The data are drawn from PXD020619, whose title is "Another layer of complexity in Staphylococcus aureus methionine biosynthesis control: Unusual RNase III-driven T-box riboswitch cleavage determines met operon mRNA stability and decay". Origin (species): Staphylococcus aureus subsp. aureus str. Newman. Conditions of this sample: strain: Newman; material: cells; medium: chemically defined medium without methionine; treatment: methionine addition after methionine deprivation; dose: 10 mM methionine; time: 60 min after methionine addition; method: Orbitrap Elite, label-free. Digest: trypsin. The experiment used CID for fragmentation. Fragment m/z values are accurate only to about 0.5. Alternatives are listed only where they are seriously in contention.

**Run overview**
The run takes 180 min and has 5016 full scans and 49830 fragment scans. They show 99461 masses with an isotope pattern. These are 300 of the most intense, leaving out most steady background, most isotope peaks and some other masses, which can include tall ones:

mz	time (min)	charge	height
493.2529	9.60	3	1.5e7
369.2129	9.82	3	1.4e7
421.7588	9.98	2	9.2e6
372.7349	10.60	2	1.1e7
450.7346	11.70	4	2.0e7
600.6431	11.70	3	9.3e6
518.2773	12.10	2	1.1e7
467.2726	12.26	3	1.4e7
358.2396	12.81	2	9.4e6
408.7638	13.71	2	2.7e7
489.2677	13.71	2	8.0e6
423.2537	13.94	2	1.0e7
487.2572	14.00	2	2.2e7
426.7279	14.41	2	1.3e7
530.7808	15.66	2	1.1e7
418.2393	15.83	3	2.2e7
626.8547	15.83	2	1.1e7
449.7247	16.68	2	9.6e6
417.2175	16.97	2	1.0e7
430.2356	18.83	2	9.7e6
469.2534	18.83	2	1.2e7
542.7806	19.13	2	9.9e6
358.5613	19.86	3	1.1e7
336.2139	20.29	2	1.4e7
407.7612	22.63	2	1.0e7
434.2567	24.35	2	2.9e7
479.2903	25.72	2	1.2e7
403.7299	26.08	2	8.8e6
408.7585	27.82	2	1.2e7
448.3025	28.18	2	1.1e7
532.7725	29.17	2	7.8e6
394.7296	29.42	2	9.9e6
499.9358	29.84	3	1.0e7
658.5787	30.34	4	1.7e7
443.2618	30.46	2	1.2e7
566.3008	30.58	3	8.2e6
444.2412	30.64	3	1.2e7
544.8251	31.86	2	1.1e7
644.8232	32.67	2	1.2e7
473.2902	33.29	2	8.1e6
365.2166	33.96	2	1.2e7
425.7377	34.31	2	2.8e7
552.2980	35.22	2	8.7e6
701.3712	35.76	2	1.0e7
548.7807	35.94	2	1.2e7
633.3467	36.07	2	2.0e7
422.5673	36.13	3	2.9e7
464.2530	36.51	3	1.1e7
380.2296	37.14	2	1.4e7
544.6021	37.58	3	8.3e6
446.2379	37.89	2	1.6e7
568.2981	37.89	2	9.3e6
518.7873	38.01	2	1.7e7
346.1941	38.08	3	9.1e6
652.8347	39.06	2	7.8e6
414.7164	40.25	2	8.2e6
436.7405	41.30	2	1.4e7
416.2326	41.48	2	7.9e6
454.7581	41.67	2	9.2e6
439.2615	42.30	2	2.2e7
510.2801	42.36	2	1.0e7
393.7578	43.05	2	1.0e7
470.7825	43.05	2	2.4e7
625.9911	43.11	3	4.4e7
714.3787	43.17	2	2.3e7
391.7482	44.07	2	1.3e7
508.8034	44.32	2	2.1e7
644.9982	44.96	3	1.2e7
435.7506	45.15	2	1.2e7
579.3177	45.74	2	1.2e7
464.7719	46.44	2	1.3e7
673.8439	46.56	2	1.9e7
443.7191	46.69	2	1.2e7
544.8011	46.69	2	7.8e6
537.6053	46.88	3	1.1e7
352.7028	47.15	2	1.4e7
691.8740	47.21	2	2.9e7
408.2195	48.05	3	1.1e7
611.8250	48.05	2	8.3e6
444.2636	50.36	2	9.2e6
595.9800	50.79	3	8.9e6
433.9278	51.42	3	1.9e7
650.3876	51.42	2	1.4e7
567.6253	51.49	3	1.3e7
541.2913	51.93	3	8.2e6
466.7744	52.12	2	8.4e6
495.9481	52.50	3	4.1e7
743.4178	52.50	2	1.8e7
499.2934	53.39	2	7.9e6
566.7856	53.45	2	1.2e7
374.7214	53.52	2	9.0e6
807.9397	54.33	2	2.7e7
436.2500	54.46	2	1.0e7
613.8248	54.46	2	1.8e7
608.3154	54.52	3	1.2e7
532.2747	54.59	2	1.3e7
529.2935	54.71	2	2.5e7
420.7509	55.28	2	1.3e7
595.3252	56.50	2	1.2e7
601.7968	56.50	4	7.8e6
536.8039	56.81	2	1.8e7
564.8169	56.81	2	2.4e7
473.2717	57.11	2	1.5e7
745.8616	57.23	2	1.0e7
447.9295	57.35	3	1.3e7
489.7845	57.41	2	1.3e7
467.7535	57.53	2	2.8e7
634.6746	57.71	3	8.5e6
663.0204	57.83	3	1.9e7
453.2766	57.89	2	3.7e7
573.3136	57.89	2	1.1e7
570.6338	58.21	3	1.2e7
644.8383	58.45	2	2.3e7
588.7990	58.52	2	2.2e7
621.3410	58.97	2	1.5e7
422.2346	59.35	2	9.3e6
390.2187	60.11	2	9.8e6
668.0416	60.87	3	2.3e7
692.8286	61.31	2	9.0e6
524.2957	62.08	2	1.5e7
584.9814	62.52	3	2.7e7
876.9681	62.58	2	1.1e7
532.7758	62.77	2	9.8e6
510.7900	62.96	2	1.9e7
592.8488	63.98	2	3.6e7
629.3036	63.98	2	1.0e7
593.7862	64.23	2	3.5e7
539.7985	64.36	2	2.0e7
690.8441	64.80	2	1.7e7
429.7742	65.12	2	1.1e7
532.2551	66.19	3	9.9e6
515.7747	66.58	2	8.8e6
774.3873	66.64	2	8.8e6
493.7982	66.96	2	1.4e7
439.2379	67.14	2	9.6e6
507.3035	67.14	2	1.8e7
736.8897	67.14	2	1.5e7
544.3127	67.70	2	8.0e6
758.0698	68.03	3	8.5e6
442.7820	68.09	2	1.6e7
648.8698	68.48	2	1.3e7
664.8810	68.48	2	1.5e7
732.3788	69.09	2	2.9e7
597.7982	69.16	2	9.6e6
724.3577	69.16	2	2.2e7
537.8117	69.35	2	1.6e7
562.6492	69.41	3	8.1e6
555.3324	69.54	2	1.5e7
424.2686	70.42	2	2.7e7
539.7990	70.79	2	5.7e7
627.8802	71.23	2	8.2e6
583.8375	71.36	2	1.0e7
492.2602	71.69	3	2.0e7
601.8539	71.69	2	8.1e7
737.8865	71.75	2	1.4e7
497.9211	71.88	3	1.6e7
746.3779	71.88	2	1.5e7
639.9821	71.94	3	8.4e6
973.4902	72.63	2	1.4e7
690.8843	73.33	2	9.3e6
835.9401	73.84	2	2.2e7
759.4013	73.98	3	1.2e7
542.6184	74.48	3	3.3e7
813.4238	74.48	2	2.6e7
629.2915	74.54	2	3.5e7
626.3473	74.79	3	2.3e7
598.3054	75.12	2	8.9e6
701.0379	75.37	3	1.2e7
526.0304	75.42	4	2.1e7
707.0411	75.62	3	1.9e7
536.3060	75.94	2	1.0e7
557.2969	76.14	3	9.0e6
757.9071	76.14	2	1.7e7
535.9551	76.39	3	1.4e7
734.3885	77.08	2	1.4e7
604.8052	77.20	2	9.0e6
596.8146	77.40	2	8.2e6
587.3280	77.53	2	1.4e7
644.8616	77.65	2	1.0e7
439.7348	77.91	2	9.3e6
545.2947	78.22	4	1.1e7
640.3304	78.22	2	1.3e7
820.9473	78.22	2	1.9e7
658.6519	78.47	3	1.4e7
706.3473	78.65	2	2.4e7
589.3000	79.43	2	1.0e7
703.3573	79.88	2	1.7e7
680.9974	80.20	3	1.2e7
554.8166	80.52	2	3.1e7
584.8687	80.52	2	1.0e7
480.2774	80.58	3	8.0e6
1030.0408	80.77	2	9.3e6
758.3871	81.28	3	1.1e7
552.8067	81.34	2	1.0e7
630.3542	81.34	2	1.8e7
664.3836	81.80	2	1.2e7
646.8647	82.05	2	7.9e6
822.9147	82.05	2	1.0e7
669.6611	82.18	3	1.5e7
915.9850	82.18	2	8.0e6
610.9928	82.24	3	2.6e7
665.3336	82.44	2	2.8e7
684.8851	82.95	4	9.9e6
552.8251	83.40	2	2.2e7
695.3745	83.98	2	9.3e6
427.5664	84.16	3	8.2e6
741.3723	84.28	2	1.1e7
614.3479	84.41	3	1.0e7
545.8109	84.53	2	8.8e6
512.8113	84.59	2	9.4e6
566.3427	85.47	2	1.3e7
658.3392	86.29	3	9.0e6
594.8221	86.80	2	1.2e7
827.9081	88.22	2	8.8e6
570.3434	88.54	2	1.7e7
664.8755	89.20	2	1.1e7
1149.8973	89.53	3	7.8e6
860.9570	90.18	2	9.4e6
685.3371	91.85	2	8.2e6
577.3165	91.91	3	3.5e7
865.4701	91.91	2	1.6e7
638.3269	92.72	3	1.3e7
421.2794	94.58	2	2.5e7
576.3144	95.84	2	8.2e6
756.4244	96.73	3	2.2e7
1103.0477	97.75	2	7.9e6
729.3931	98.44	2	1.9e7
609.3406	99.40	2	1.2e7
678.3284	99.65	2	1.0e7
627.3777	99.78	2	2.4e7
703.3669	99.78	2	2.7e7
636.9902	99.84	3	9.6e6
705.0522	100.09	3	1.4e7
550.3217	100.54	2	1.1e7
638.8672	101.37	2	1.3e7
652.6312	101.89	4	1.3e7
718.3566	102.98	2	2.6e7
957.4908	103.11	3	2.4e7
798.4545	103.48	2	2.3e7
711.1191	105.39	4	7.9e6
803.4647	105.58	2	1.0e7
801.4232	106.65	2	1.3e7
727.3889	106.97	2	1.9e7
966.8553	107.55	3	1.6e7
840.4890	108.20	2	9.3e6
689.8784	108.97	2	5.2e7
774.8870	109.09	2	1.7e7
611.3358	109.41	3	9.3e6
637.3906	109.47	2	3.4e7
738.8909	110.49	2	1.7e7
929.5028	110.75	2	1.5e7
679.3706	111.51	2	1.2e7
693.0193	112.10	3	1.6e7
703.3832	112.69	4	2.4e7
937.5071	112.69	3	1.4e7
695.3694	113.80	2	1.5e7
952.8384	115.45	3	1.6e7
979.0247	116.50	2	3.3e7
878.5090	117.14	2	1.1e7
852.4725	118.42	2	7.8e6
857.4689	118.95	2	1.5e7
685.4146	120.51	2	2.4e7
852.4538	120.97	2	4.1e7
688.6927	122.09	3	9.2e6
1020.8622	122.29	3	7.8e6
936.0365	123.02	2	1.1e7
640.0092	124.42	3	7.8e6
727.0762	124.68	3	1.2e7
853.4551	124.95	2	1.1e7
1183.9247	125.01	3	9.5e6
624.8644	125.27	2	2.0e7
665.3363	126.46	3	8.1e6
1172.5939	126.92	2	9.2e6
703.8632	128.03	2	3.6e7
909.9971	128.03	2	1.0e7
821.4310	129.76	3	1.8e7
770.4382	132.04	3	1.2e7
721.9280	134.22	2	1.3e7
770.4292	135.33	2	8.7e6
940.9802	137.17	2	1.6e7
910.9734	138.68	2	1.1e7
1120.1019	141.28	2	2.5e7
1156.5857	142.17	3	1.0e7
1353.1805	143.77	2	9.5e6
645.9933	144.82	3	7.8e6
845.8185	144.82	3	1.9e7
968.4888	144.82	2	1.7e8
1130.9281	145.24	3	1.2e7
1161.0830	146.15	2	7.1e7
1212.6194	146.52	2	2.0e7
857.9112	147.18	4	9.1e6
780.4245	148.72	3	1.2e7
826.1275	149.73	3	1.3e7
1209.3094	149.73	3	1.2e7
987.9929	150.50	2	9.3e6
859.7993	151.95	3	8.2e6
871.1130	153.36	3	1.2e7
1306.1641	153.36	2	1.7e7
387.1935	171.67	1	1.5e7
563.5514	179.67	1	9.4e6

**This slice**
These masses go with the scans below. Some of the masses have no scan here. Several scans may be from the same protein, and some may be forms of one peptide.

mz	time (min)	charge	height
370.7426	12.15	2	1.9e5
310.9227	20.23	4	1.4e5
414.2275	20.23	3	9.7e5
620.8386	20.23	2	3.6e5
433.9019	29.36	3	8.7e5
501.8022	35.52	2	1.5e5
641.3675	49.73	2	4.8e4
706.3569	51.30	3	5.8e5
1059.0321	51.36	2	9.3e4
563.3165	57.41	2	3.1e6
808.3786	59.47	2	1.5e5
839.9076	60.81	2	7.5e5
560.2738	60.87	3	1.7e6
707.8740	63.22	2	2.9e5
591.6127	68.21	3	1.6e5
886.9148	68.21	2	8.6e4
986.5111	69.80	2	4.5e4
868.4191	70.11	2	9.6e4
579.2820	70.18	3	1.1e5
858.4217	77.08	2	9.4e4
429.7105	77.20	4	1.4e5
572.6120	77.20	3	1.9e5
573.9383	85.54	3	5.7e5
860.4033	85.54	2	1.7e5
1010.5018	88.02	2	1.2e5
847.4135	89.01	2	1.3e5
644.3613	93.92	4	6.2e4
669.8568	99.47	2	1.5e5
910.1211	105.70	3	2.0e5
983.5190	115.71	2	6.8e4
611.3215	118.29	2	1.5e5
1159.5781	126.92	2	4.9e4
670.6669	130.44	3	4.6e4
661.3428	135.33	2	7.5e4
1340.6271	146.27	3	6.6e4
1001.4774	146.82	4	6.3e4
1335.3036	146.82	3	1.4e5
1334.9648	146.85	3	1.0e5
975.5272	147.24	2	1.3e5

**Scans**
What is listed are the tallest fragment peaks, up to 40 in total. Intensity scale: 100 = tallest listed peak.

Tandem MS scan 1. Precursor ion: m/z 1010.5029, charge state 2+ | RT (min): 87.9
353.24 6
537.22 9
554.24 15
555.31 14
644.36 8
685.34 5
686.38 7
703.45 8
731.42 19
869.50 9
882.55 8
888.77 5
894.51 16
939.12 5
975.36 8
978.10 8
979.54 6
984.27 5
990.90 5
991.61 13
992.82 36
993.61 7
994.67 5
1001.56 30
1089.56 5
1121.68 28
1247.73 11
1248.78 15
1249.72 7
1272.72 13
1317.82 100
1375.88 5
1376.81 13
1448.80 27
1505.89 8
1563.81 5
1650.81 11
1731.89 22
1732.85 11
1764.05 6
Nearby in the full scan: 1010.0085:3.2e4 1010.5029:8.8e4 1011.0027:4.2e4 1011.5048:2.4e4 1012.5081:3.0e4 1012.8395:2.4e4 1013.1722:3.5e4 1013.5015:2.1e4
Match: QQLSDMPVINYSGNIQGR
How sure: confident, 99%
Source protein: Uncharacterized protein (NWMN_1736, A0A0H3K974)
Peak identities: b3-NH3+ = 353.24 | b5-H2O+ = 554.24 | y6+ = 644.36 | b6-H2O+ = 685.34 | b6-NH3+ = 686.38 | b6+ = 703.45 | y7+ = 731.42 | b8-NH3+ or y16++ = 882.55 | y8+ = 894.51 | y9-NH3+ = 991.61 | prec-H2O++ = 1001.56 | y10+ = 1121.68 | b11-NH3+ = 1272.72 | y12+ = 1317.82 | b12+ = 1376.81 | y13+ = 1448.80 | y14+ = 1563.81 | y15+ = 1650.81 | y16+ = 1764.05

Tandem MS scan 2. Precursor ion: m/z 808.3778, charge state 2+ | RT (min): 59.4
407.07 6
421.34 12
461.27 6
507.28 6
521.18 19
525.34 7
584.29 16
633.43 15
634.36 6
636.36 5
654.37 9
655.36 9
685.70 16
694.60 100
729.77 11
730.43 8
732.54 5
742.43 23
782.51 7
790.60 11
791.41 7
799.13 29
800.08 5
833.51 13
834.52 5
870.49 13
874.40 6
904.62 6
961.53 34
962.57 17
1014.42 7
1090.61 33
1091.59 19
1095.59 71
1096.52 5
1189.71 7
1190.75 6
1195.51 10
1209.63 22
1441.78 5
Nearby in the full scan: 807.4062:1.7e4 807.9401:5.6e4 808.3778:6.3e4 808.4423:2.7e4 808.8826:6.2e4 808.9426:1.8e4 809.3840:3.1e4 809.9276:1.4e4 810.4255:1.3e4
Match: [Carbamidomethyl]-YGENPQQSAYFVR
How sure: leaning, 70%
Other possibilities: something else - doubtful, 30%
Source protein: Bifunctional purine biosynthesis protein PurH (purH, A6QFT1), if the peptide is right
Peak identities: b3+ = 407.07 | y3+ = 421.34 | b4+ = 521.18 | y4+ = 584.29 | y5+ = 655.36 | y6+ = 742.43 | y7+ = 870.49 | b7+ = 874.40 | b8+ = 961.53 | b8+ 13C = 962.57 | b9-H2O+ = 1014.42 | y9+ = 1095.59 | y9+ 13C = 1096.52 | b10+ = 1195.51 | y10+ = 1209.63 | b12+ = 1441.78

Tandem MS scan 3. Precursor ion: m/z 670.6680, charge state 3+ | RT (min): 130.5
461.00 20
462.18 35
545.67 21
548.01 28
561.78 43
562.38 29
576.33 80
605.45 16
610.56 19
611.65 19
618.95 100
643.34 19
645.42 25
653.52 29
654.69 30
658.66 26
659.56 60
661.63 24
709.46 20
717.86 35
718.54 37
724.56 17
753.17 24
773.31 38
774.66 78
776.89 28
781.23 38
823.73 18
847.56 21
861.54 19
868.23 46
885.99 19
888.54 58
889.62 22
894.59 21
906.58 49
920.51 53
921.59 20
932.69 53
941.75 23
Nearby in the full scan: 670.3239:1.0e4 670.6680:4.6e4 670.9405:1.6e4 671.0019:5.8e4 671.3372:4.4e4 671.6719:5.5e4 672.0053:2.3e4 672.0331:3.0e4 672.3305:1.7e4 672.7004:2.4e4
Match: unassigned

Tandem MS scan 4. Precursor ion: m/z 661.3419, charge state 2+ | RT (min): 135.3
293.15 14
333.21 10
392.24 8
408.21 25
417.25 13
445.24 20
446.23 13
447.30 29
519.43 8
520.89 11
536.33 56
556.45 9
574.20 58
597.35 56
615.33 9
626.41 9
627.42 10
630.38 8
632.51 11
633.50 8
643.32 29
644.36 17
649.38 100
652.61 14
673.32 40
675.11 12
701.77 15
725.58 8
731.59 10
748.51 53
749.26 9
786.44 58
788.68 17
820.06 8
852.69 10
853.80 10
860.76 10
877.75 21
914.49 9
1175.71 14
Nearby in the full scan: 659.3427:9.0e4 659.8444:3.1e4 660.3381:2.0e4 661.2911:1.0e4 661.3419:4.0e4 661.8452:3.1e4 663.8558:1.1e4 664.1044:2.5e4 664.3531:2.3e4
Match: [Gln->pyro-Glu]-QGLYEVIQNFK
How sure: confident, 99%
Source protein: Uncharacterized protein (NWMN_1736, A0A0H3K974)
Peak identities: y3+ = 408.21 | a4+ = 417.25 | b4+ = 445.24 | y8++ = 520.89 | y4+ = 536.33 | b5+ = 574.20 | y5+ = 649.38 | prec-H2O++ = 652.61 | b6+ = 673.32 | y6+ = 748.51 | b7+ = 786.44 | b8+ = 914.49 | b10+ = 1175.71

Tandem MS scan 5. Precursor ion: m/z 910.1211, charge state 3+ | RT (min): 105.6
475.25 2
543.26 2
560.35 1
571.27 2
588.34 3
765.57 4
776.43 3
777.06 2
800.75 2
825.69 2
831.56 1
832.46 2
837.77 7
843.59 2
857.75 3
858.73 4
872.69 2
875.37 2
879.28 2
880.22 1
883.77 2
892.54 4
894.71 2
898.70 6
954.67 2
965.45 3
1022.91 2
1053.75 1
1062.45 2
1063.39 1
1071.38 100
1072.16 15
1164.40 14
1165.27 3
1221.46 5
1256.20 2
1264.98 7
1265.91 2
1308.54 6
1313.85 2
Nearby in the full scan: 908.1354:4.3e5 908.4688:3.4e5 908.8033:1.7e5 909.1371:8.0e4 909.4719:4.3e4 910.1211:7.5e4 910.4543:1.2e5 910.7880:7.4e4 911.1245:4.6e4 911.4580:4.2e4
Match: ISSNWPDNVSVFSNKVETYEAITK
How sure: confident, 99%
Source protein: Uncharacterized protein (NWMN_1736, A0A0H3K974)
Peak identities: b5-NH3+ = 571.27 | b5+ = 588.34 | y22+++ = 843.59 | y15++ = 858.73 | y23+++ = 872.69 | y19++ = 1071.38 | y20++ = 1164.40 | y21++ = 1221.46 | y22++ = 1264.98

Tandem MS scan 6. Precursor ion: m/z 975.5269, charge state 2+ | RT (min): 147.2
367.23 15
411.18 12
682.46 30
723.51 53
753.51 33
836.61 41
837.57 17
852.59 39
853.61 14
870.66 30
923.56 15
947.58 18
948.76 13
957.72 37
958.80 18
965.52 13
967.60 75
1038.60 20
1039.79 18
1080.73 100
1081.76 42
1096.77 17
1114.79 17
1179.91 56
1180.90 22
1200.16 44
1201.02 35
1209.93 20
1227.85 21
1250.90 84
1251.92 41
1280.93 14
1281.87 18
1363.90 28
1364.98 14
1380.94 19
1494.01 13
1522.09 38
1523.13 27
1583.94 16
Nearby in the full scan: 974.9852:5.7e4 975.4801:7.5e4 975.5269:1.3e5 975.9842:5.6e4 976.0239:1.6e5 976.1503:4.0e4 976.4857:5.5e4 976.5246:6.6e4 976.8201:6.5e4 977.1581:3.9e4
Match: GASGGVGTLAVLMLNELGYK
How sure: fairly confident, 90%
Source protein: Zinc-containing alcohol dehydrogenase superfamily protein (NWMN_2272, A0A0H3KA68)
Peak identities: y3+ = 367.23 | b9-H2O+ or y12++ = 682.46 | y6+ = 723.51 | b10-H2O+ = 753.51 | y7+ = 836.61 | y7+ 13C = 837.57 | b11-H2O+ = 852.59 | b11-H2O+ 13C = 853.61 | b11+ = 870.66 | y8+ = 967.60 | y9+ = 1080.73 | y9+ 13C = 1081.76 | b13-H2O+ = 1096.77 | b13+ = 1114.79 | y10+ = 1179.91 | y10+ 13C = 1180.90 | b14-H2O+ = 1209.93 | b14+ = 1227.85 | y11+ = 1250.90 | y11+ 13C = 1251.92 | y12+ = 1363.90 | y12+ 13C = 1364.98 | y14+ = 1522.09 | y14+ 13C = 1523.13 | b17+ = 1583.94

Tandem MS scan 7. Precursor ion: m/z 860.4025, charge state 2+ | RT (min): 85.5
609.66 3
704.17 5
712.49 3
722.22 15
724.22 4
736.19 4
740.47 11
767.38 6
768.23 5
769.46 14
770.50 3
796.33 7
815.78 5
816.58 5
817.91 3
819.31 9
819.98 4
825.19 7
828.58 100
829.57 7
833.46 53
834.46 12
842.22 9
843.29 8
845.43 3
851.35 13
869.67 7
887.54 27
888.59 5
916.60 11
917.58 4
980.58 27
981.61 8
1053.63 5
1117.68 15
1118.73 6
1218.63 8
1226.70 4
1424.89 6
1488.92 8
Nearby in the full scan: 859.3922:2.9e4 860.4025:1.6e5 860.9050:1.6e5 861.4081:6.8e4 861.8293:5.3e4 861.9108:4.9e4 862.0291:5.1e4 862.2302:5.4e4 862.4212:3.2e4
Match: SVSDLTHFPEIM[Oxidation]DGR
How sure: confident, 99%
Source protein: Bifunctional purine biosynthesis protein PurH (purH, A6QFT1)
Peak identities: a7+ = 712.49 | b7+ = 740.47 | y13++ = 767.38 | y7+ = 833.46 | y7+ 13C = 834.46 | prec-H2O++ = 851.35 | b8+ = 887.54 | b8+ 13C = 888.59 | y8+ = 980.58 | y8+ 13C = 981.61 | y9+ = 1117.68 | y9+ 13C = 1118.73 | y10+ = 1218.63 | b11+ = 1226.70 | b13+ = 1488.92

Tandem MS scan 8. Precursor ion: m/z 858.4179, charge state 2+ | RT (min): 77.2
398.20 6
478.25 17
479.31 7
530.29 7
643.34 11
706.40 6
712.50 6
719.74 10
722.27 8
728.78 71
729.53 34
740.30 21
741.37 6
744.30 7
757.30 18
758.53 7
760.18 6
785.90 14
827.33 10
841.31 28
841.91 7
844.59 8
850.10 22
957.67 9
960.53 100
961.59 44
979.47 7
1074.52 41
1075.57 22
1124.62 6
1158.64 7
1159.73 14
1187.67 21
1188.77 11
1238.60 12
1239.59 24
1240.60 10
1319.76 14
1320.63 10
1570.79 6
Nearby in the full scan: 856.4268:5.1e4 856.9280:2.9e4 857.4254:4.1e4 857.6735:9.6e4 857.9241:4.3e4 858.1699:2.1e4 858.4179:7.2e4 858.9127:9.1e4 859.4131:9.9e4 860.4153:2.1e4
Match: FIHC[Carbamidomethyl]SDLHLDSPFK
How sure: fairly confident, 90%
Source protein: Uncharacterized protein (NWMN_1736, A0A0H3K974)
Peak identities: b3+ = 398.20 | y4+ = 478.25 | y4+ 13C = 479.31 | a4+ = 530.29 | y6+ = 706.40 | y12++ = 728.78 | b6+ = 760.18 | y10+ = 1158.64 | b10+ = 1238.60

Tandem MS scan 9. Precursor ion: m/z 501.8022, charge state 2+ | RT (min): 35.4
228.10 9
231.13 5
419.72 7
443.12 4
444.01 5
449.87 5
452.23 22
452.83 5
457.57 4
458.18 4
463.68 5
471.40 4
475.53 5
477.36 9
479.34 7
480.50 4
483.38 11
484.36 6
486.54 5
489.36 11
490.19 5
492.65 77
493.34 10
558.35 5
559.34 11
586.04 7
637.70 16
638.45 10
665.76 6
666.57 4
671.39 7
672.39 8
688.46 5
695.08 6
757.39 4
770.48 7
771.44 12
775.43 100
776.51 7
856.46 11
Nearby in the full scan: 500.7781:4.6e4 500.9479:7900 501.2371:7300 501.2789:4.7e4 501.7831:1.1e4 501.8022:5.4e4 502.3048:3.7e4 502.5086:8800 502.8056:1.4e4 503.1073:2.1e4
Match: VKSEWIIK
How sure: confident, 99%
Source protein: Zinc-containing alcohol dehydrogenase superfamily protein (NWMN_2272, A0A0H3KA68)
Peak identities: b2+ = 228.10 | y7++ = 452.23 | prec-H2O++ = 492.65 | y4+ = 559.34 | y5-NH3+ = 671.39 | y5+ = 688.46 | y6-H2O+ = 757.39 | y6+ = 775.43 | y6+ 13C = 776.51 | b7+ = 856.46

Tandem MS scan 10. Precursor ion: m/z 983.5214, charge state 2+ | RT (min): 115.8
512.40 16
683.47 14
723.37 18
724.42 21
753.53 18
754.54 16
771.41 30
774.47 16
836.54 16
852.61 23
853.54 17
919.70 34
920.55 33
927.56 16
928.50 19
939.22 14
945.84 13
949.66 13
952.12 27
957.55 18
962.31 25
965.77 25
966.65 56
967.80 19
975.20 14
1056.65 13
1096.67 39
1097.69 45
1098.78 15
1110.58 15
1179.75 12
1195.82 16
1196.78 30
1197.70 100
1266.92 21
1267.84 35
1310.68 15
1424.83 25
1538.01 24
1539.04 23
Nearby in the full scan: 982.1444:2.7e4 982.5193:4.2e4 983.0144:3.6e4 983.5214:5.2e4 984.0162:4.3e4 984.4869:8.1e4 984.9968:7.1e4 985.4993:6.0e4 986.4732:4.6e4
Relative to scan 6, this peptide measures about 15.99 Da heavier. Recurring here: scan 6's y6+ and y7+. Moved by the same mass: scan 6's y9+ to 1096.67, y10+ to 1195.82, y11+ to 1266.92, y14+ to 1538.01.
Match: GASGGVGTLAVLM[Oxidation]LNELGYK
How sure: fairly confident, 90%
Source protein: Zinc-containing alcohol dehydrogenase superfamily protein (NWMN_2272, A0A0H3KA68)
Peak identities: y6+ = 723.37 | b10-H2O+ = 753.53 | b10+ = 771.41 | y7+ = 836.54 | b11-H2O+ = 852.61 | y18++ = 919.70 | y9+ = 1096.67 | y10+ = 1195.82 | y11+ = 1266.92 | y14+ = 1538.01 | y14+ 13C = 1539.04

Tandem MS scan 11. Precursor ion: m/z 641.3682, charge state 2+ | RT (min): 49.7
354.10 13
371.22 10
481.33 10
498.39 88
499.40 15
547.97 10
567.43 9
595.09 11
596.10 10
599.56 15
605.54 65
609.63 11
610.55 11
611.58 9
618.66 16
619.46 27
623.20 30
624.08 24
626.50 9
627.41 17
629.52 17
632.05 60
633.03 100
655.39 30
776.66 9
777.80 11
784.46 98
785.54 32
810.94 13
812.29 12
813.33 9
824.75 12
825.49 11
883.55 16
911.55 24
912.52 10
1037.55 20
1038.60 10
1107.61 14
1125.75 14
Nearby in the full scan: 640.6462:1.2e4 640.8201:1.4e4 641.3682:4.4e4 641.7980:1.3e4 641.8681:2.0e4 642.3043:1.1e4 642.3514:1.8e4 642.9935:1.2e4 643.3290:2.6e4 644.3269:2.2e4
Match: RILDEANVPVR
How sure: confident, 99%
Source protein: Bifunctional purine biosynthesis protein PurH (purH, A6QFT1)
Peak identities: y3+ = 371.22 | b4-NH3+ = 481.33 | b4+ = 498.39 | b4+ 13C = 499.40 | b5+ = 627.41 | prec-H2O++ = 632.05 | y6+ = 655.39 | y7+ = 784.46 | y7+ 13C = 785.54 | a8+ = 883.55 | b8+ = 911.55 | b8+ 13C = 912.52 | b10+ = 1107.61 | y10+ = 1125.75

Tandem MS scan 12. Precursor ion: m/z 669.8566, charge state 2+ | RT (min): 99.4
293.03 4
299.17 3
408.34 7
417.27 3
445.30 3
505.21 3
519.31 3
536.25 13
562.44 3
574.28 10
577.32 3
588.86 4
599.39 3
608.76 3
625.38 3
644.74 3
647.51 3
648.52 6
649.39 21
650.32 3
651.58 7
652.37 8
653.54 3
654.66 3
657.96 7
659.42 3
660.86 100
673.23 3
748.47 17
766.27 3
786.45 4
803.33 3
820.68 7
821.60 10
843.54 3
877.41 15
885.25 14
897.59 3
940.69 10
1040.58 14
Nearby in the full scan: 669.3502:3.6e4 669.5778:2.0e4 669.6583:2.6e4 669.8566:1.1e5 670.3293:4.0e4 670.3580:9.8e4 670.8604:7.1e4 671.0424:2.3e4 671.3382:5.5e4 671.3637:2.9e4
Against scan 4, the neutral mass is about 17.03 Da heavier. Recurring here: scan 4's y3+, y4+, y5+ and y6+. Moved by the same mass: scan 4's b7+ to 803.33.
Match: QGLYEVIQNFK
How sure: confident, 99%
Source protein: Uncharacterized protein (NWMN_1736, A0A0H3K974)
Peak identities: b3+ = 299.17 | y3+ = 408.34 | b4-NH3+ = 445.30 | y4-NH3+ = 519.31 | y4+ = 536.25 | b5-NH3+ = 574.28 | y9++ = 577.32 | y5+ = 649.39 | y5+ 13C = 650.32 | prec-H2O++ = 660.86 | y6+ = 748.47 | b7-NH3+ = 786.45 | b7+ = 803.33 | y7+ = 877.41 | y8+ = 1040.58

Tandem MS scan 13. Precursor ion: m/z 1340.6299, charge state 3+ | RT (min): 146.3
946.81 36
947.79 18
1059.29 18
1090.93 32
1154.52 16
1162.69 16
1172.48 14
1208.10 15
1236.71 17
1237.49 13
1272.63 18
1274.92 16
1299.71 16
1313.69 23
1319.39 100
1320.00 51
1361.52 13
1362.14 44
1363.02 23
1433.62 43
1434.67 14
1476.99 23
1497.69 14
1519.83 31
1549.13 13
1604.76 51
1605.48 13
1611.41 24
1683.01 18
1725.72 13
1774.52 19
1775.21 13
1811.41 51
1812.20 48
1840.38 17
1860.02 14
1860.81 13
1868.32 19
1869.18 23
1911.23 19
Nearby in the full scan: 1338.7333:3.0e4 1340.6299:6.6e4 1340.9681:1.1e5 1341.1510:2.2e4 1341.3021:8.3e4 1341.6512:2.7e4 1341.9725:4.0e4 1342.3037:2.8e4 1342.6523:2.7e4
Match: HM[Oxidation]NPC[Carbamidomethyl]GVGIGDTIEQAFQ[Deamidated]HAYEADSQSIFGGIVALNR
How sure: tentative, 60%
Other possibilities: HM[Oxidation]NPC[Carbamidomethyl]GVGIGDTIEQ[Deamidated]AFQHAYEADSQSIFGGIVALNR - doubtful, 25%; something else - doubtful, 15%
Positional isomers that this scan does not fully resolve.
Source protein: Bifunctional purine biosynthesis protein PurH (purH, A6QFT1)
Peak identities, taking the likeliest candidate: y9+ = 946.81 | y9+ 13C = 947.79 | b20++ = 1090.93 | b11+ or y21-NH3++ = 1154.52 | y21++ = 1162.69 | b23++ = 1272.63 | y12+ = 1274.92 | y13+ = 1362.14 | y13+ 13C = 1363.02 | y26++ = 1433.62 | y14+ = 1476.99 | b14+ = 1497.69 | y28++ = 1519.83 | y30++ = 1604.76 | b29++ = 1611.41 | y32++ = 1683.01 | b33++ = 1774.52 | y34++ = 1811.41 | y17+ = 1840.38 | y18+ = 1911.23

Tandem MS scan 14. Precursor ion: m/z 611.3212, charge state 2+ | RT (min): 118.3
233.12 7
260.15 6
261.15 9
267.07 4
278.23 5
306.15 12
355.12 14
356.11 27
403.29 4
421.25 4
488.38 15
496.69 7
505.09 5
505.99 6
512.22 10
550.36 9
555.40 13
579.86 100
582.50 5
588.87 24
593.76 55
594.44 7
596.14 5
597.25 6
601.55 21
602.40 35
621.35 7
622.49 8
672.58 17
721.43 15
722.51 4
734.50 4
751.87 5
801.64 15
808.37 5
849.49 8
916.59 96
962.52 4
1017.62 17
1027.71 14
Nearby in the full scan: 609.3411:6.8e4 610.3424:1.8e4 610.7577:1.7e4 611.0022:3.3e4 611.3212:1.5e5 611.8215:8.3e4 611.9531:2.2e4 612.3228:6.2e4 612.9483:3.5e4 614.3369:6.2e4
Match: [Carbamidomethyl]-FTDEALDILK
How sure: fairly confident, 85%
Other possibilities: something else - doubtful, 15%
Source protein: Bifunctional purine biosynthesis protein PurH (purH, A6QFT1)
Peak identities: a2+ = 278.23 | b2+ = 306.15 | b3-H2O+ = 403.29 | b3+ = 421.25 | y4+ = 488.38 | b4+ = 550.36 | y5+ = 601.55 | prec-H2O++ = 602.40 | b5+ = 621.35 | y6+ = 672.58 | b6+ = 734.50 | y7+ = 801.64 | b7+ = 849.49 | y8+ = 916.59 | b8+ = 962.52 | y9+ = 1017.62

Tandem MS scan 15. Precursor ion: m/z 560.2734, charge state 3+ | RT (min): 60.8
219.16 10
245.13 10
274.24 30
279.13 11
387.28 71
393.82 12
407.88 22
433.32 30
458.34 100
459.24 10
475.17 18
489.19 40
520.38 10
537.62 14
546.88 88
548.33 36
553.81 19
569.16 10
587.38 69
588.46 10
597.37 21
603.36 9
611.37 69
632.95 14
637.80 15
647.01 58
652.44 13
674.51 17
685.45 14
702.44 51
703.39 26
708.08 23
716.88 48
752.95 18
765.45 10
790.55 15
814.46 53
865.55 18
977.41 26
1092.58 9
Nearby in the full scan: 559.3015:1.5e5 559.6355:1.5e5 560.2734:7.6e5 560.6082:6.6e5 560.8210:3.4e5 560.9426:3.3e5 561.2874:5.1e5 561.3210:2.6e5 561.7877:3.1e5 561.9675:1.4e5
Match: VFEHTAEYDEAIVR
How sure: confident, 99%
Source protein: Bifunctional purine biosynthesis protein PurH (purH, A6QFT1)
Peak identities: a2+ = 219.16 | y2+ = 274.24 | y3+ = 387.28 | b7++ = 407.88 | y7++ = 433.32 | y4+ = 458.34 | y4+ 13C = 459.24 | b8++ = 489.19 | b9++ = 546.88 | y5+ = 587.38 | y5+ 13C = 588.46 | b10++ = 611.37 | b11-H2O++ = 637.80 | b11++ = 647.01 | y11++ = 652.44 | b6+ = 685.45 | y6+ = 702.44 | y12-H2O++ = 708.08 | y12++ = 716.88 | b13++ = 752.95 | y13++ = 790.55 | b7+ = 814.46 | y7+ = 865.55 | b8+ = 977.41 | b9+ = 1092.58

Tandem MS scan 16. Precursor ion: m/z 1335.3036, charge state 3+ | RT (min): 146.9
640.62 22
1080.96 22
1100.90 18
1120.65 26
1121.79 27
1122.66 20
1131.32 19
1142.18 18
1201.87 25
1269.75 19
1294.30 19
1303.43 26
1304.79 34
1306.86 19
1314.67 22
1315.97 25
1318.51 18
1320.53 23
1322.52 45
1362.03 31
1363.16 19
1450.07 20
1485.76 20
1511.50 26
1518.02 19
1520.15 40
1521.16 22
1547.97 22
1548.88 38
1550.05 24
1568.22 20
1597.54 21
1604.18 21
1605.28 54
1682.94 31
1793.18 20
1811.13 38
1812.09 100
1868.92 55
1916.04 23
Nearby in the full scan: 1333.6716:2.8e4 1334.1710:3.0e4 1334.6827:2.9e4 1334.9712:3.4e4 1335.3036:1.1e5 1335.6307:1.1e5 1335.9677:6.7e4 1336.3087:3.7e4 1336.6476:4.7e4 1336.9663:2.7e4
Match: none found

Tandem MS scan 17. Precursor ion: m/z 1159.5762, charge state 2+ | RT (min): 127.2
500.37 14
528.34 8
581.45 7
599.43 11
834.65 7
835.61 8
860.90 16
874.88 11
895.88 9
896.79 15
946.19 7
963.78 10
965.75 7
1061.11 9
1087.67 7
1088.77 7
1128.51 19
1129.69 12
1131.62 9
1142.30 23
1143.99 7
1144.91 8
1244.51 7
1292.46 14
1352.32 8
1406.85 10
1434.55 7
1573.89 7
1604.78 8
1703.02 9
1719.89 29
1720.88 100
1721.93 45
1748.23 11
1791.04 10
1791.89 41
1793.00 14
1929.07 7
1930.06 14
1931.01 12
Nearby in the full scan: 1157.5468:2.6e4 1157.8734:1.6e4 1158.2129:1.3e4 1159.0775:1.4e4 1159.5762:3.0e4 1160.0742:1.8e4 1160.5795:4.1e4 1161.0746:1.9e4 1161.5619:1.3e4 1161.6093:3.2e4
Match: VVTEVAPTDEQWEAM[Oxidation]LLGWK
How sure: fairly confident, 90%
Source protein: Bifunctional purine biosynthesis protein PurH (purH, A6QFT1)
Peak identities: a5+ = 500.37 | b5+ = 528.34 | b6-H2O+ = 581.45 | b6+ = 599.43 | y7+ = 834.65 | y14++ = 860.90 | y8+ = 963.78 | y9-H2O+ = 1131.62 | y11+ = 1406.85 | y13-H2O+ = 1604.78 | b15+ = 1703.02 | y14+ = 1719.89 | y15+ = 1791.04 | b17+ = 1929.07

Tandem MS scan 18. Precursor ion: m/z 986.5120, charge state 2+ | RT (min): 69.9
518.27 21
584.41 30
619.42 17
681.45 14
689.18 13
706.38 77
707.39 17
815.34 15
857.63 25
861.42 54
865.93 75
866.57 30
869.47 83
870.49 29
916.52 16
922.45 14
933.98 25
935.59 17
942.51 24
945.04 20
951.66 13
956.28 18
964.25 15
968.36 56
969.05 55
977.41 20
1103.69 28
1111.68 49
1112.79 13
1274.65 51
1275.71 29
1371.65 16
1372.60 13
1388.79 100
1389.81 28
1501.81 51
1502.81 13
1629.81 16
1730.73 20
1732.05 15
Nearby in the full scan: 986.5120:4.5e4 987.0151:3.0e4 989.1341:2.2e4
Match: [Carbamidomethyl]-ALTQLNYELYSTGGTKR
How sure: fairly confident, 85%
Other possibilities: something else - doubtful, 15%
Source protein: Bifunctional purine biosynthesis protein PurH (purH, A6QFT1)
Peak identities: y5+ = 518.27 | b5+ = 584.41 | y6+ = 619.42 | b6-NH3+ = 681.45 | y7+ = 706.38 | y7+ 13C = 707.39 | y14++ = 815.34 | b7+ = 861.42 | y15++ = 865.93 | y8+ = 869.47 | y8+ 13C = 870.49 | y16++ = 922.45 | prec-H2O++ = 977.41 | b9+ = 1103.69 | y10+ = 1111.68 | y10+ 13C = 1112.79 | y11+ = 1274.65 | y11+ 13C = 1275.71 | y12-NH3+ = 1371.65 | y12-NH3+ 13C = 1372.60 | y12+ = 1388.79 | y12+ 13C = 1389.81 | y13+ = 1501.81 | y13+ 13C = 1502.81 | y14+ = 1629.81

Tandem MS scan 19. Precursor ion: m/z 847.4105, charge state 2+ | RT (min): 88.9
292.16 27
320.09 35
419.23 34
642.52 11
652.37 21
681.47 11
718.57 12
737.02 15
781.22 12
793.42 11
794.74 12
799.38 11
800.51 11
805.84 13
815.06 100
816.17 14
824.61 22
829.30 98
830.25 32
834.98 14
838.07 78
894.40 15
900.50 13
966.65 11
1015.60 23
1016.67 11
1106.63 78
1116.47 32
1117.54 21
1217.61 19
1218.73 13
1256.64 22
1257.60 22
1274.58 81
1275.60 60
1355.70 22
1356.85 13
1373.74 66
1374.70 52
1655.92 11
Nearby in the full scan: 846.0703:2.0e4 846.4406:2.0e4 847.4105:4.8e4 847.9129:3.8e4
Match: ISSNWPDNVSVFSNK
How sure: tentative, 60%
Other possibilities: something else - tentative, 40%
Source protein: Uncharacterized protein (NWMN_1736, A0A0H3K974), if the peptide is right
Peak identities: y6+ = 681.47 | prec-H2O++ = 838.07 | y8+ = 894.40 | y10+ = 1106.63

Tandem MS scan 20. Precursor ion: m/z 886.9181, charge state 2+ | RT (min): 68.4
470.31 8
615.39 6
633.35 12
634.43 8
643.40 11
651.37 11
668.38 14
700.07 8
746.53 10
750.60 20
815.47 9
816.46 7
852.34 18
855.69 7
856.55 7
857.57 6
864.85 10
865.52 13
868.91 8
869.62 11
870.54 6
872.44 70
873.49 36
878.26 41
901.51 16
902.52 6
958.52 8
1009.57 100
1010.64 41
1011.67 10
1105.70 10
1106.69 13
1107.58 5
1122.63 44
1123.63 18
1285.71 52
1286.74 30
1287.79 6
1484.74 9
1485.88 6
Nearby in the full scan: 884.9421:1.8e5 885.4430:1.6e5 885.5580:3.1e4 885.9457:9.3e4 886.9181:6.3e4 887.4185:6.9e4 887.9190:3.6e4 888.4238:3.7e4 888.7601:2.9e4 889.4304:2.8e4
Match: SGETIYIHGFSYENR
How sure: confident, 99%
Source protein: Uncharacterized protein (NWMN_1736, A0A0H3K974)
Peak identities: b5-H2O+ = 470.31 | b6-H2O+ = 633.35 | y10++ = 643.40 | b6+ = 651.37 | y5+ = 668.38 | y11++ = 700.07 | b7-H2O+ = 746.53 | y12++ = 750.60 | y6+ = 815.47 | y7+ = 872.44 | y7+ 13C = 873.49 | prec-H2O++ = 878.26 | b8+ = 901.51 | b8+ 13C = 902.52 | b9+ = 958.52 | y8+ = 1009.57 | y8+ 13C = 1010.64 | b10+ = 1105.70 | y9+ = 1122.63 | y9+ 13C = 1123.63 | y10+ = 1285.71 | y10+ 13C = 1286.74 | b13+ = 1484.74 | b13+ 13C = 1485.88

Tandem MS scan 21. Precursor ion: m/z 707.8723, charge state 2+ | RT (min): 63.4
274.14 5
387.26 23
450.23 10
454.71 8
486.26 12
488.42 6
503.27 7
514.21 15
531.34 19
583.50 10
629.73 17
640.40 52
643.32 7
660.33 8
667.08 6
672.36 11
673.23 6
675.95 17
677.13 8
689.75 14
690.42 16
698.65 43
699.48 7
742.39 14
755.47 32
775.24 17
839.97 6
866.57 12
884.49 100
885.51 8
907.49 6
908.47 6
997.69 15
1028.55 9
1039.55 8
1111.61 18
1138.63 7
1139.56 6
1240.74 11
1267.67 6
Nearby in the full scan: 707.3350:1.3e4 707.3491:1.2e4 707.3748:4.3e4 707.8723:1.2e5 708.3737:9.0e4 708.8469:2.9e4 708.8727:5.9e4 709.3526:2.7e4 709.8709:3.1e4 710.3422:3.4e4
Match: VGM[Oxidation]NIEDGPVLVR
How sure: confident, 99%
Source protein: Zinc-containing alcohol dehydrogenase superfamily protein (NWMN_2272, A0A0H3KA68)
Peak identities: y2+ = 274.14 | y3+ = 387.26 | y4+ = 486.26 | a5+ = 503.27 | b5-NH3+ = 514.21 | b5+ = 531.34 | y5+ = 583.50 | y11++ = 629.73 | y6+ = 640.40 | b6-NH3+ = 643.32 | b6+ = 660.33 | prec-H2O++ = 698.65 | y7+ = 755.47 | b7+ = 775.24 | y8-H2O+ = 866.57 | y8+ = 884.49 | y8+ 13C = 885.51 | y9+ = 997.69 | b10+ = 1028.55 | y10+ = 1111.61 | b12+ = 1240.74

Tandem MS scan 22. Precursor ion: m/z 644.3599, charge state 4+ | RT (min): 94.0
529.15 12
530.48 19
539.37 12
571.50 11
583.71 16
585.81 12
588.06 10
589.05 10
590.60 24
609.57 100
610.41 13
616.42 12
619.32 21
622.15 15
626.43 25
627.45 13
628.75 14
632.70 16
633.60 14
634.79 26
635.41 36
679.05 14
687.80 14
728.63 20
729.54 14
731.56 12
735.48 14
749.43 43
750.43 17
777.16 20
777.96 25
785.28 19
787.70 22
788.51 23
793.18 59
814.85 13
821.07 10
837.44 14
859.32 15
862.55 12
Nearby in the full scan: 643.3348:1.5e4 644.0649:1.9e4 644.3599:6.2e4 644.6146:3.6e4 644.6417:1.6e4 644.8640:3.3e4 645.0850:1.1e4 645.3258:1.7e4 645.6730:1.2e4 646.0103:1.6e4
Match: TPQHVADIKEVADGIVIGSEIVKR
How sure: confident, 99%
Source protein: Tryptophan synthase alpha chain (trpA, A6QGS5)
Peak identities: y17+++ = 609.57 | b6-H2O+ = 616.42 | y13++ = 679.05 | y14++ = 728.63 | y6+ or b14++ = 731.56 | b7+ = 749.43 | b7+ 13C = 750.43 | y7+ = 788.51 | y15++ = 793.18 | b8+ = 862.55

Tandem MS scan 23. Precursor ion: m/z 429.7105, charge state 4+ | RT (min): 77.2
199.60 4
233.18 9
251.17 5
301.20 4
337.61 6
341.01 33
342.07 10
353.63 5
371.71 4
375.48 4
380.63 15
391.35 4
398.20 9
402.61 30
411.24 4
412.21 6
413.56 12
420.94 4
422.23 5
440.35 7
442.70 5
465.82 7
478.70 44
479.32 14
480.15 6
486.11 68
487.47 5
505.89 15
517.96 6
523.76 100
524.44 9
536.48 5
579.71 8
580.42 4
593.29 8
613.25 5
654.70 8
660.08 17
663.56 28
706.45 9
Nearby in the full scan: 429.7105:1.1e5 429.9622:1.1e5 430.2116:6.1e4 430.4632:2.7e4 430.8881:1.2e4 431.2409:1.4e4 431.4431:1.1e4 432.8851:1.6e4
Match: FIHC[Carbamidomethyl]SDLHLDSPFK
How sure: confident, 99%
Source protein: Uncharacterized protein (NWMN_1736, A0A0H3K974)
Peak identities: a2+ = 233.18 | b6++ = 380.63 | y3+ = 391.35 | b3+ = 398.20 | y7++ = 422.23 | y8++ = 478.70 | y12+++ = 486.11 | b8++ = 505.89 | y13+++ = 523.76 | y9++ = 536.48 | y10++ = 579.71 | y5+ = 593.29 | y11++ = 660.08 | b11++ = 663.56 | y6+ = 706.45

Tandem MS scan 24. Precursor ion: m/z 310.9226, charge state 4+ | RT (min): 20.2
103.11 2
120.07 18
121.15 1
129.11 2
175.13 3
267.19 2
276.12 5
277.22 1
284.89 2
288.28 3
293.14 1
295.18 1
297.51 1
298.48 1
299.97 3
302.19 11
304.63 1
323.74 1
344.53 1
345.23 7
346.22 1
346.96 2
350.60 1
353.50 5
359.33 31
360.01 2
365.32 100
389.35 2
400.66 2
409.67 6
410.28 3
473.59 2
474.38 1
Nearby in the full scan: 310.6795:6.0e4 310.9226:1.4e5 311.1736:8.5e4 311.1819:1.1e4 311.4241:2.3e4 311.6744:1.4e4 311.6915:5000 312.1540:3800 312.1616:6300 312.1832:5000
Match: FFKGDKETLR
How sure: confident, 99%
Source protein: Bifunctional purine biosynthesis protein PurH (purH, A6QFT1)
Peak identities: F immonium = 120.07 | y1+ = 175.13 | a2+ = 267.19 | y2+ = 288.28 | y9+++ = 365.32 | y3+ = 389.35

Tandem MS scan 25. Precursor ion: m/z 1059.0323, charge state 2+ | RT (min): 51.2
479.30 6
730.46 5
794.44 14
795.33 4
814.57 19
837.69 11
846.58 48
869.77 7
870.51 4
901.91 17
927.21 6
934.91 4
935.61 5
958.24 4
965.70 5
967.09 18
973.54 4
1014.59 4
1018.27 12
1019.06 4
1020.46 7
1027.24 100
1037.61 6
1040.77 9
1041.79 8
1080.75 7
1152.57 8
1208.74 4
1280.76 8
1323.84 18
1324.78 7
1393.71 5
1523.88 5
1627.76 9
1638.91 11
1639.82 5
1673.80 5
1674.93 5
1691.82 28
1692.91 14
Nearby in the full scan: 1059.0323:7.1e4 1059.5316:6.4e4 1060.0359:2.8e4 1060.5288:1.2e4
Match: AIIQPGGSIKDQDSIDM[Oxidation]ANK
How sure: confident, 99%
Source protein: Bifunctional purine biosynthesis protein PurH (purH, A6QFT1)
Peak identities: y4+ = 479.30 | y7+ = 794.44 | y7+ 13C = 795.33 | b9+ = 837.69 | y16++ = 846.58 | y18-H2O++ = 958.24 | b10+ = 965.70 | y18++ = 967.09 | y19-H2O++ = 1014.59 | y9-NH3+ = 1020.46 | y9+ = 1037.61 | b11+ = 1080.75 | y10+ = 1152.57 | b12+ = 1208.74 | y11+ = 1280.76 | b13+ = 1323.84 | b13+ 13C = 1324.78 | b15+ = 1523.88 | b16+ = 1638.91 | b16+ 13C = 1639.82 | y16-H2O+ = 1673.80 | y16+ = 1691.82 | y16+ 13C = 1692.91

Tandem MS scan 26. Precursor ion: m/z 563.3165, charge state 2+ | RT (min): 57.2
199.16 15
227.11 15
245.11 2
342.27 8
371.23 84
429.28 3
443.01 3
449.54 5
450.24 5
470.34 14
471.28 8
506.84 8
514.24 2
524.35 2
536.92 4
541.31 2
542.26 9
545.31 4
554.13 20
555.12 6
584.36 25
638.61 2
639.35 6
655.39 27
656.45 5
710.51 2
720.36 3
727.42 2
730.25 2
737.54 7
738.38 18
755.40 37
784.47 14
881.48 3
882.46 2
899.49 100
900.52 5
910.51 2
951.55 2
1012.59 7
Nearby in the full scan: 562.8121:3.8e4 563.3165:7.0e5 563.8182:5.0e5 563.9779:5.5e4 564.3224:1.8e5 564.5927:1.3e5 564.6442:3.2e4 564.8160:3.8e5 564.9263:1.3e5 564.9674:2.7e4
Relative to scan 11, this peptide measures about 156.10 Da lighter. The peaks in common include that scan's y3+, y6+ and y7+. Shifted by that mass: that scan's b4+ to 342.27 (b3+ here), b5+ to 471.28 (b4+ here), b8+ to 755.40 (b7+ here), b10+ to 951.55 (b9+ here).
Match: ILDEANVPVR
How sure: confident, 99%
Source protein: Bifunctional purine biosynthesis protein PurH (purH, A6QFT1)
Peak identities: a2+ = 199.16 | b2+ = 227.11 | b3+ = 342.27 | y3+ = 371.23 | y8++ = 450.24 | y4+ = 470.34 | b4+ = 471.28 | y9++ = 506.84 | a5+ = 514.24 | b5-H2O+ = 524.35 | b5+ = 542.26 | prec-H2O++ = 554.13 | y5+ = 584.36 | b6-NH3+ = 639.35 | y6+ = 655.39 | a7+ = 727.42 | b7-H2O+ = 737.54 | b7-NH3+ = 738.38 | b7+ = 755.40 | y7+ = 784.47 | y8-H2O+ = 881.48 | y8+ = 899.49 | y8+ 13C = 900.52 | b9+ = 951.55 | y9+ = 1012.59

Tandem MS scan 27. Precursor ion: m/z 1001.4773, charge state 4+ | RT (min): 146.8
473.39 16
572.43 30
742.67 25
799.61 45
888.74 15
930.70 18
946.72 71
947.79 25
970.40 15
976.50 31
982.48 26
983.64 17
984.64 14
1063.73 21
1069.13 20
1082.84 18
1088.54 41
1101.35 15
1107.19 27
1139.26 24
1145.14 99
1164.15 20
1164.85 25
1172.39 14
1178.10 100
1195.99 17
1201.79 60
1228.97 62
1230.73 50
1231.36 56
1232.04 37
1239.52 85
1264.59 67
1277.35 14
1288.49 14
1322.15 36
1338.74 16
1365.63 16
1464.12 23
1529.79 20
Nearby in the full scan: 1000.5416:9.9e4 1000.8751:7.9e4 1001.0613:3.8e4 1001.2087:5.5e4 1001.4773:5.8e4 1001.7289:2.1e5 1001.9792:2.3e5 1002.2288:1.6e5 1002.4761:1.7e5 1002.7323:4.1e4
Match: HMNPC[Carbamidomethyl]GVGIGDTIEQAFQHAYEADSQSIFGGIVALNR
How sure: fairly confident, 90%
Source protein: Bifunctional purine biosynthesis protein PurH (purH, A6QFT1)
Peak identities: y4+ = 473.39 | y5+ = 572.43 | y7+ = 742.67 | y8+ = 799.61 | y9+ = 946.72 | y9+ 13C = 947.79 | b27+++ = 982.48 | b29+++ = 1069.13 | b20++ = 1082.84 | y20++ = 1088.54 | b31+++ = 1107.19 | b21++ = 1164.15 | b22++ = 1228.97 | b12+ = 1239.52 | b36+++ = 1277.35

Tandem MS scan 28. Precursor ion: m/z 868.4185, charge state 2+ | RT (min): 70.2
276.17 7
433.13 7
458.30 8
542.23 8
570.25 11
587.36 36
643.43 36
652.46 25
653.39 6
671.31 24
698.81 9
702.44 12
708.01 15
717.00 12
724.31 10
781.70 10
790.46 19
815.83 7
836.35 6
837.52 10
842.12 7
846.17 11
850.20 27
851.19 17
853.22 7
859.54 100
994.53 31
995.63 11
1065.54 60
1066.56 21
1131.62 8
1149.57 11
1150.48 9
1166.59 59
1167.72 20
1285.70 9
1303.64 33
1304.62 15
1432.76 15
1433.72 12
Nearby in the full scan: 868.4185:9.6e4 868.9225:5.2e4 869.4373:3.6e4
Against scan 15, this peptide measures about 57.02 Da heavier. The peaks in common include that scan's y4+, y5+, y6+, y11++, y12++ and y13++.
Match: [Carbamidomethyl]-VFEHTAEYDEAIVR
How sure: fairly confident, 85%
Other possibilities: something else - doubtful, 15%
Source protein: Bifunctional purine biosynthesis protein PurH (purH, A6QFT1)
Peak identities: a2+ = 276.17 | b3+ = 433.13 | y4+ = 458.30 | a4+ = 542.23 | b4+ = 570.25 | y5+ = 587.36 | y11-H2O++ or a5+ = 643.43 | y11++ = 652.46 | b5+ = 671.31 | y6+ = 702.44 | y12-H2O++ = 708.01 | y12++ = 717.00 | b6-H2O+ = 724.31 | y13++ = 790.46 | prec-H2O++ = 859.54 | y8+ = 994.53 | y8+ 13C = 995.63 | y9+ = 1065.54 | y9+ 13C = 1066.56 | b9-H2O+ = 1131.62 | b9+ or y10-NH3+ = 1149.57 | y10+ = 1166.59 | y10+ 13C = 1167.72 | y11-H2O+ = 1285.70 | y11+ = 1303.64 | y11+ 13C = 1304.62 | y12+ = 1432.76 | y12+ 13C = 1433.72

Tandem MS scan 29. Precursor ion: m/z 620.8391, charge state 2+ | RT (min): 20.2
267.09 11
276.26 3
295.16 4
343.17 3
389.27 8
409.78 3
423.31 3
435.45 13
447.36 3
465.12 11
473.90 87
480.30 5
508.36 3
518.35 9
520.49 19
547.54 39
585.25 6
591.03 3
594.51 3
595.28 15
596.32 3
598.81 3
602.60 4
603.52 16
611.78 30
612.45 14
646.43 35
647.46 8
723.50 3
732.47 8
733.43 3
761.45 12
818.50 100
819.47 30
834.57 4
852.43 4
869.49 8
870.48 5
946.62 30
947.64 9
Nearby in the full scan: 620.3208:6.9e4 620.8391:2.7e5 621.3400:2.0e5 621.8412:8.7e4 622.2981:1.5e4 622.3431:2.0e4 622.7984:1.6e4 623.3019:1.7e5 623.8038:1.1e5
Match: FFKGDKETLR
How sure: confident, 99%
Source protein: Bifunctional purine biosynthesis protein PurH (purH, A6QFT1)
Peak identities: a2+ = 267.09 | b2+ = 295.16 | y3+ = 389.27 | y7++ = 409.78 | b3+ = 423.31 | y8++ = 473.90 | b4+ = 480.30 | y4+ = 518.35 | y9++ = 547.54 | b5+ = 595.28 | b5+ 13C = 596.32 | prec-H2O++ = 611.78 | y5+ = 646.43 | y5+ 13C = 647.46 | b6+ = 723.50 | y6+ = 761.45 | y7+ = 818.50 | y7+ 13C = 819.47 | b7-H2O+ = 834.57 | b7+ = 852.43 | y8+ = 946.62 | y8+ 13C = 947.64

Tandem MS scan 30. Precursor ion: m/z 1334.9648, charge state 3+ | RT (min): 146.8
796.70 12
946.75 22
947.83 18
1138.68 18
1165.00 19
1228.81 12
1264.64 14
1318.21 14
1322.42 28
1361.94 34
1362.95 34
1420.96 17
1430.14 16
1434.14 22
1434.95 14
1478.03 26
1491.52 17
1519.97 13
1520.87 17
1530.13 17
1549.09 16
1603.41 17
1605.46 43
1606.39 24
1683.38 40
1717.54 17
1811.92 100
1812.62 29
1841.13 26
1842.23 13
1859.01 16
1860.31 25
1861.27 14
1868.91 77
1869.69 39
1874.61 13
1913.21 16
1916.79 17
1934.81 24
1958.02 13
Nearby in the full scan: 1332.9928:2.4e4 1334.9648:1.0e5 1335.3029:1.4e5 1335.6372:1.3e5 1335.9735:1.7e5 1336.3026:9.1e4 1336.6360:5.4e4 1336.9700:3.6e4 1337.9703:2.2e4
Match: HMNPC[Carbamidomethyl]GVGIGDTIEQAFQHAYEADSQSIFGGIVALNR
How sure: tentative, 60%
Other possibilities: something else - tentative, 40%
Source protein: Bifunctional purine biosynthesis protein PurH (purH, A6QFT1), if the peptide is right
Peak identities: b7+ or b15-H2O++ = 796.70 | y9+ = 946.75 | b11+ = 1138.68 | b22++ = 1228.81 | y13+ = 1361.94 | y13+ 13C = 1362.95 | y35-H2O++ = 1859.01

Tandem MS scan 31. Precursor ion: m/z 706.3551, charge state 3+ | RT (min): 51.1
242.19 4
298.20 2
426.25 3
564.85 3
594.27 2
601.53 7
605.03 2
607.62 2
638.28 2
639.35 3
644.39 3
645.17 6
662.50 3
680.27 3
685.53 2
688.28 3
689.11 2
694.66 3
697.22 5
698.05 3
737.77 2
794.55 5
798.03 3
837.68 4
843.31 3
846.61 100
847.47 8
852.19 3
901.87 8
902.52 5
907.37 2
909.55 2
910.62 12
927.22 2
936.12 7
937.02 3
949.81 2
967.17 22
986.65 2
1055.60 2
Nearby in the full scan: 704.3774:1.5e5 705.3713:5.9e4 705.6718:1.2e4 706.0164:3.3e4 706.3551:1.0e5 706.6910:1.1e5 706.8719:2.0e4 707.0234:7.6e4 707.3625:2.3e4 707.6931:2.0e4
The same neutral mass as scan 25, at another charge and at about the same time. Recurring here: scan 25's b9+, y7+, y16++ and y18++.
Match: AIIQPGGSIKDQDSIDM[Oxidation]ANK
How sure: fairly confident, 90%
Source protein: Bifunctional purine biosynthesis protein PurH (purH, A6QFT1)
Peak identities: b4+ = 426.25 | y5+ = 594.27 | b13++ = 662.50 | y7+ = 794.55 | y15++ = 798.03 | b9+ = 837.68 | y16++ = 846.61 | y17-H2O++ = 901.87 | y8+ = 909.55 | y17++ = 910.62 | y18++ = 967.17

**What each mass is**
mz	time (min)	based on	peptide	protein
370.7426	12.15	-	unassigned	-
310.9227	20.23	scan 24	FFKGDKETLR	purH
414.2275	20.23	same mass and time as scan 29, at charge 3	FFKGDKETLR	purH
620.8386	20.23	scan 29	FFKGDKETLR	purH
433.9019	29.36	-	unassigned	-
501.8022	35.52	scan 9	VKSEWIIK	Zinc-containing alcohol dehydrogenase superfamily protein (A0A0H3KA68)
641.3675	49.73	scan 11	RILDEANVPVR	purH
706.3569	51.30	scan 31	AIIQPGGSIKDQDSIDM[Oxidation]ANK	purH
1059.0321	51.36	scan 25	AIIQPGGSIKDQDSIDM[Oxidation]ANK	purH
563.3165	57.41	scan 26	ILDEANVPVR	purH
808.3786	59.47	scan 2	[Carbamidomethyl]-YGENPQQSAYFVR (uncertain)	purH, if the peptide is right
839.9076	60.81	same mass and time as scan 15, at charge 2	VFEHTAEYDEAIVR	purH
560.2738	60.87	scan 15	VFEHTAEYDEAIVR	purH
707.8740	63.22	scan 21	VGM[Oxidation]NIEDGPVLVR	Zinc-containing alcohol dehydrogenase superfamily protein (A0A0H3KA68)
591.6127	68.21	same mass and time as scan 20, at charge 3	SGETIYIHGFSYENR	Uncharacterized protein (A0A0H3K974)
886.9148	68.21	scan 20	SGETIYIHGFSYENR	Uncharacterized protein (A0A0H3K974)
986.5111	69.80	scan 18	[Carbamidomethyl]-ALTQLNYELYSTGGTKR	purH
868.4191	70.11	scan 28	[Carbamidomethyl]-VFEHTAEYDEAIVR	purH
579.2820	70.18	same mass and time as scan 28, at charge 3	[Carbamidomethyl]-VFEHTAEYDEAIVR	purH
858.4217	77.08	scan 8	FIHC[Carbamidomethyl]SDLHLDSPFK	Uncharacterized protein (A0A0H3K974)
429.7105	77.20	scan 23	FIHC[Carbamidomethyl]SDLHLDSPFK	Uncharacterized protein (A0A0H3K974)
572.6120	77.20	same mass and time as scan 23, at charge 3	FIHC[Carbamidomethyl]SDLHLDSPFK	Uncharacterized protein (A0A0H3K974)
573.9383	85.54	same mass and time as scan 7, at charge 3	SVSDLTHFPEIM[Oxidation]DGR	purH
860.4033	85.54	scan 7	SVSDLTHFPEIM[Oxidation]DGR	purH
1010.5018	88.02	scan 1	QQLSDMPVINYSGNIQGR	Uncharacterized protein (A0A0H3K974)
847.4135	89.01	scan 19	ISSNWPDNVSVFSNK (uncertain)	Uncharacterized protein (A0A0H3K974), if the peptide is right
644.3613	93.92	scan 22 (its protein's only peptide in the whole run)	TPQHVADIKEVADGIVIGSEIVKR	trpA (rests on one peptide)
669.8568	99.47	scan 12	QGLYEVIQNFK	Uncharacterized protein (A0A0H3K974)
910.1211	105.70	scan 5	ISSNWPDNVSVFSNKVETYEAITK	Uncharacterized protein (A0A0H3K974)
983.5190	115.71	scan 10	GASGGVGTLAVLM[Oxidation]LNELGYK	Zinc-containing alcohol dehydrogenase superfamily protein (A0A0H3KA68)
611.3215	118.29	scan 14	[Carbamidomethyl]-FTDEALDILK	purH
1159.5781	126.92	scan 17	VVTEVAPTDEQWEAM[Oxidation]LLGWK	purH
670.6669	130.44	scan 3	unassigned	-
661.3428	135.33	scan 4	[Gln->pyro-Glu]-QGLYEVIQNFK	Uncharacterized protein (A0A0H3K974)
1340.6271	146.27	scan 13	HM[Oxidation]NPC[Carbamidomethyl]GVGIGDTIEQAFQ[Deamidated]HAYEADSQSIFGGIVALNR (site uncertain)	purH
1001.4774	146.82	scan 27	HMNPC[Carbamidomethyl]GVGIGDTIEQAFQHAYEADSQSIFGGIVALNR	purH
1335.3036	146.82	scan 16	unassigned	-
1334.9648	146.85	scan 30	HMNPC[Carbamidomethyl]GVGIGDTIEQAFQHAYEADSQSIFGGIVALNR (uncertain)	purH, if the peptide is right
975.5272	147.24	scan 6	GASGGVGTLAVLMLNELGYK	Zinc-containing alcohol dehydrogenase superfamily protein (A0A0H3KA68)

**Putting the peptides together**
- Scans 1, 4, 5, 8, 12, 20 and 23: 5 peptides of Uncharacterized protein (NWMN_1736, A0A0H3K974). These scans cover residues 4-17, 101-139, 201-218 and 263-273 of its 398 residues. Scan 19 may belong here too.
- Scans 6, 9, 10 and 21: 3 peptides of Zinc-containing alcohol dehydrogenase superfamily protein (NWMN_2272, A0A0H3KA68). These scans cover residues 109-116 and 146-178 of its 334 residues.
- Scans 7, 11, 13, 14, 15, 17, 18, 24, 25, 26, 27, 28, 29 and 31: 10 peptides of Bifunctional purine biosynthesis protein PurH (purH, A6QFT1). These scans cover residues 20-61, 173-196, 256-292, 315-324, 369-388 and 458-477 of its 492 residues. Scans 2 and 30 may belong here too.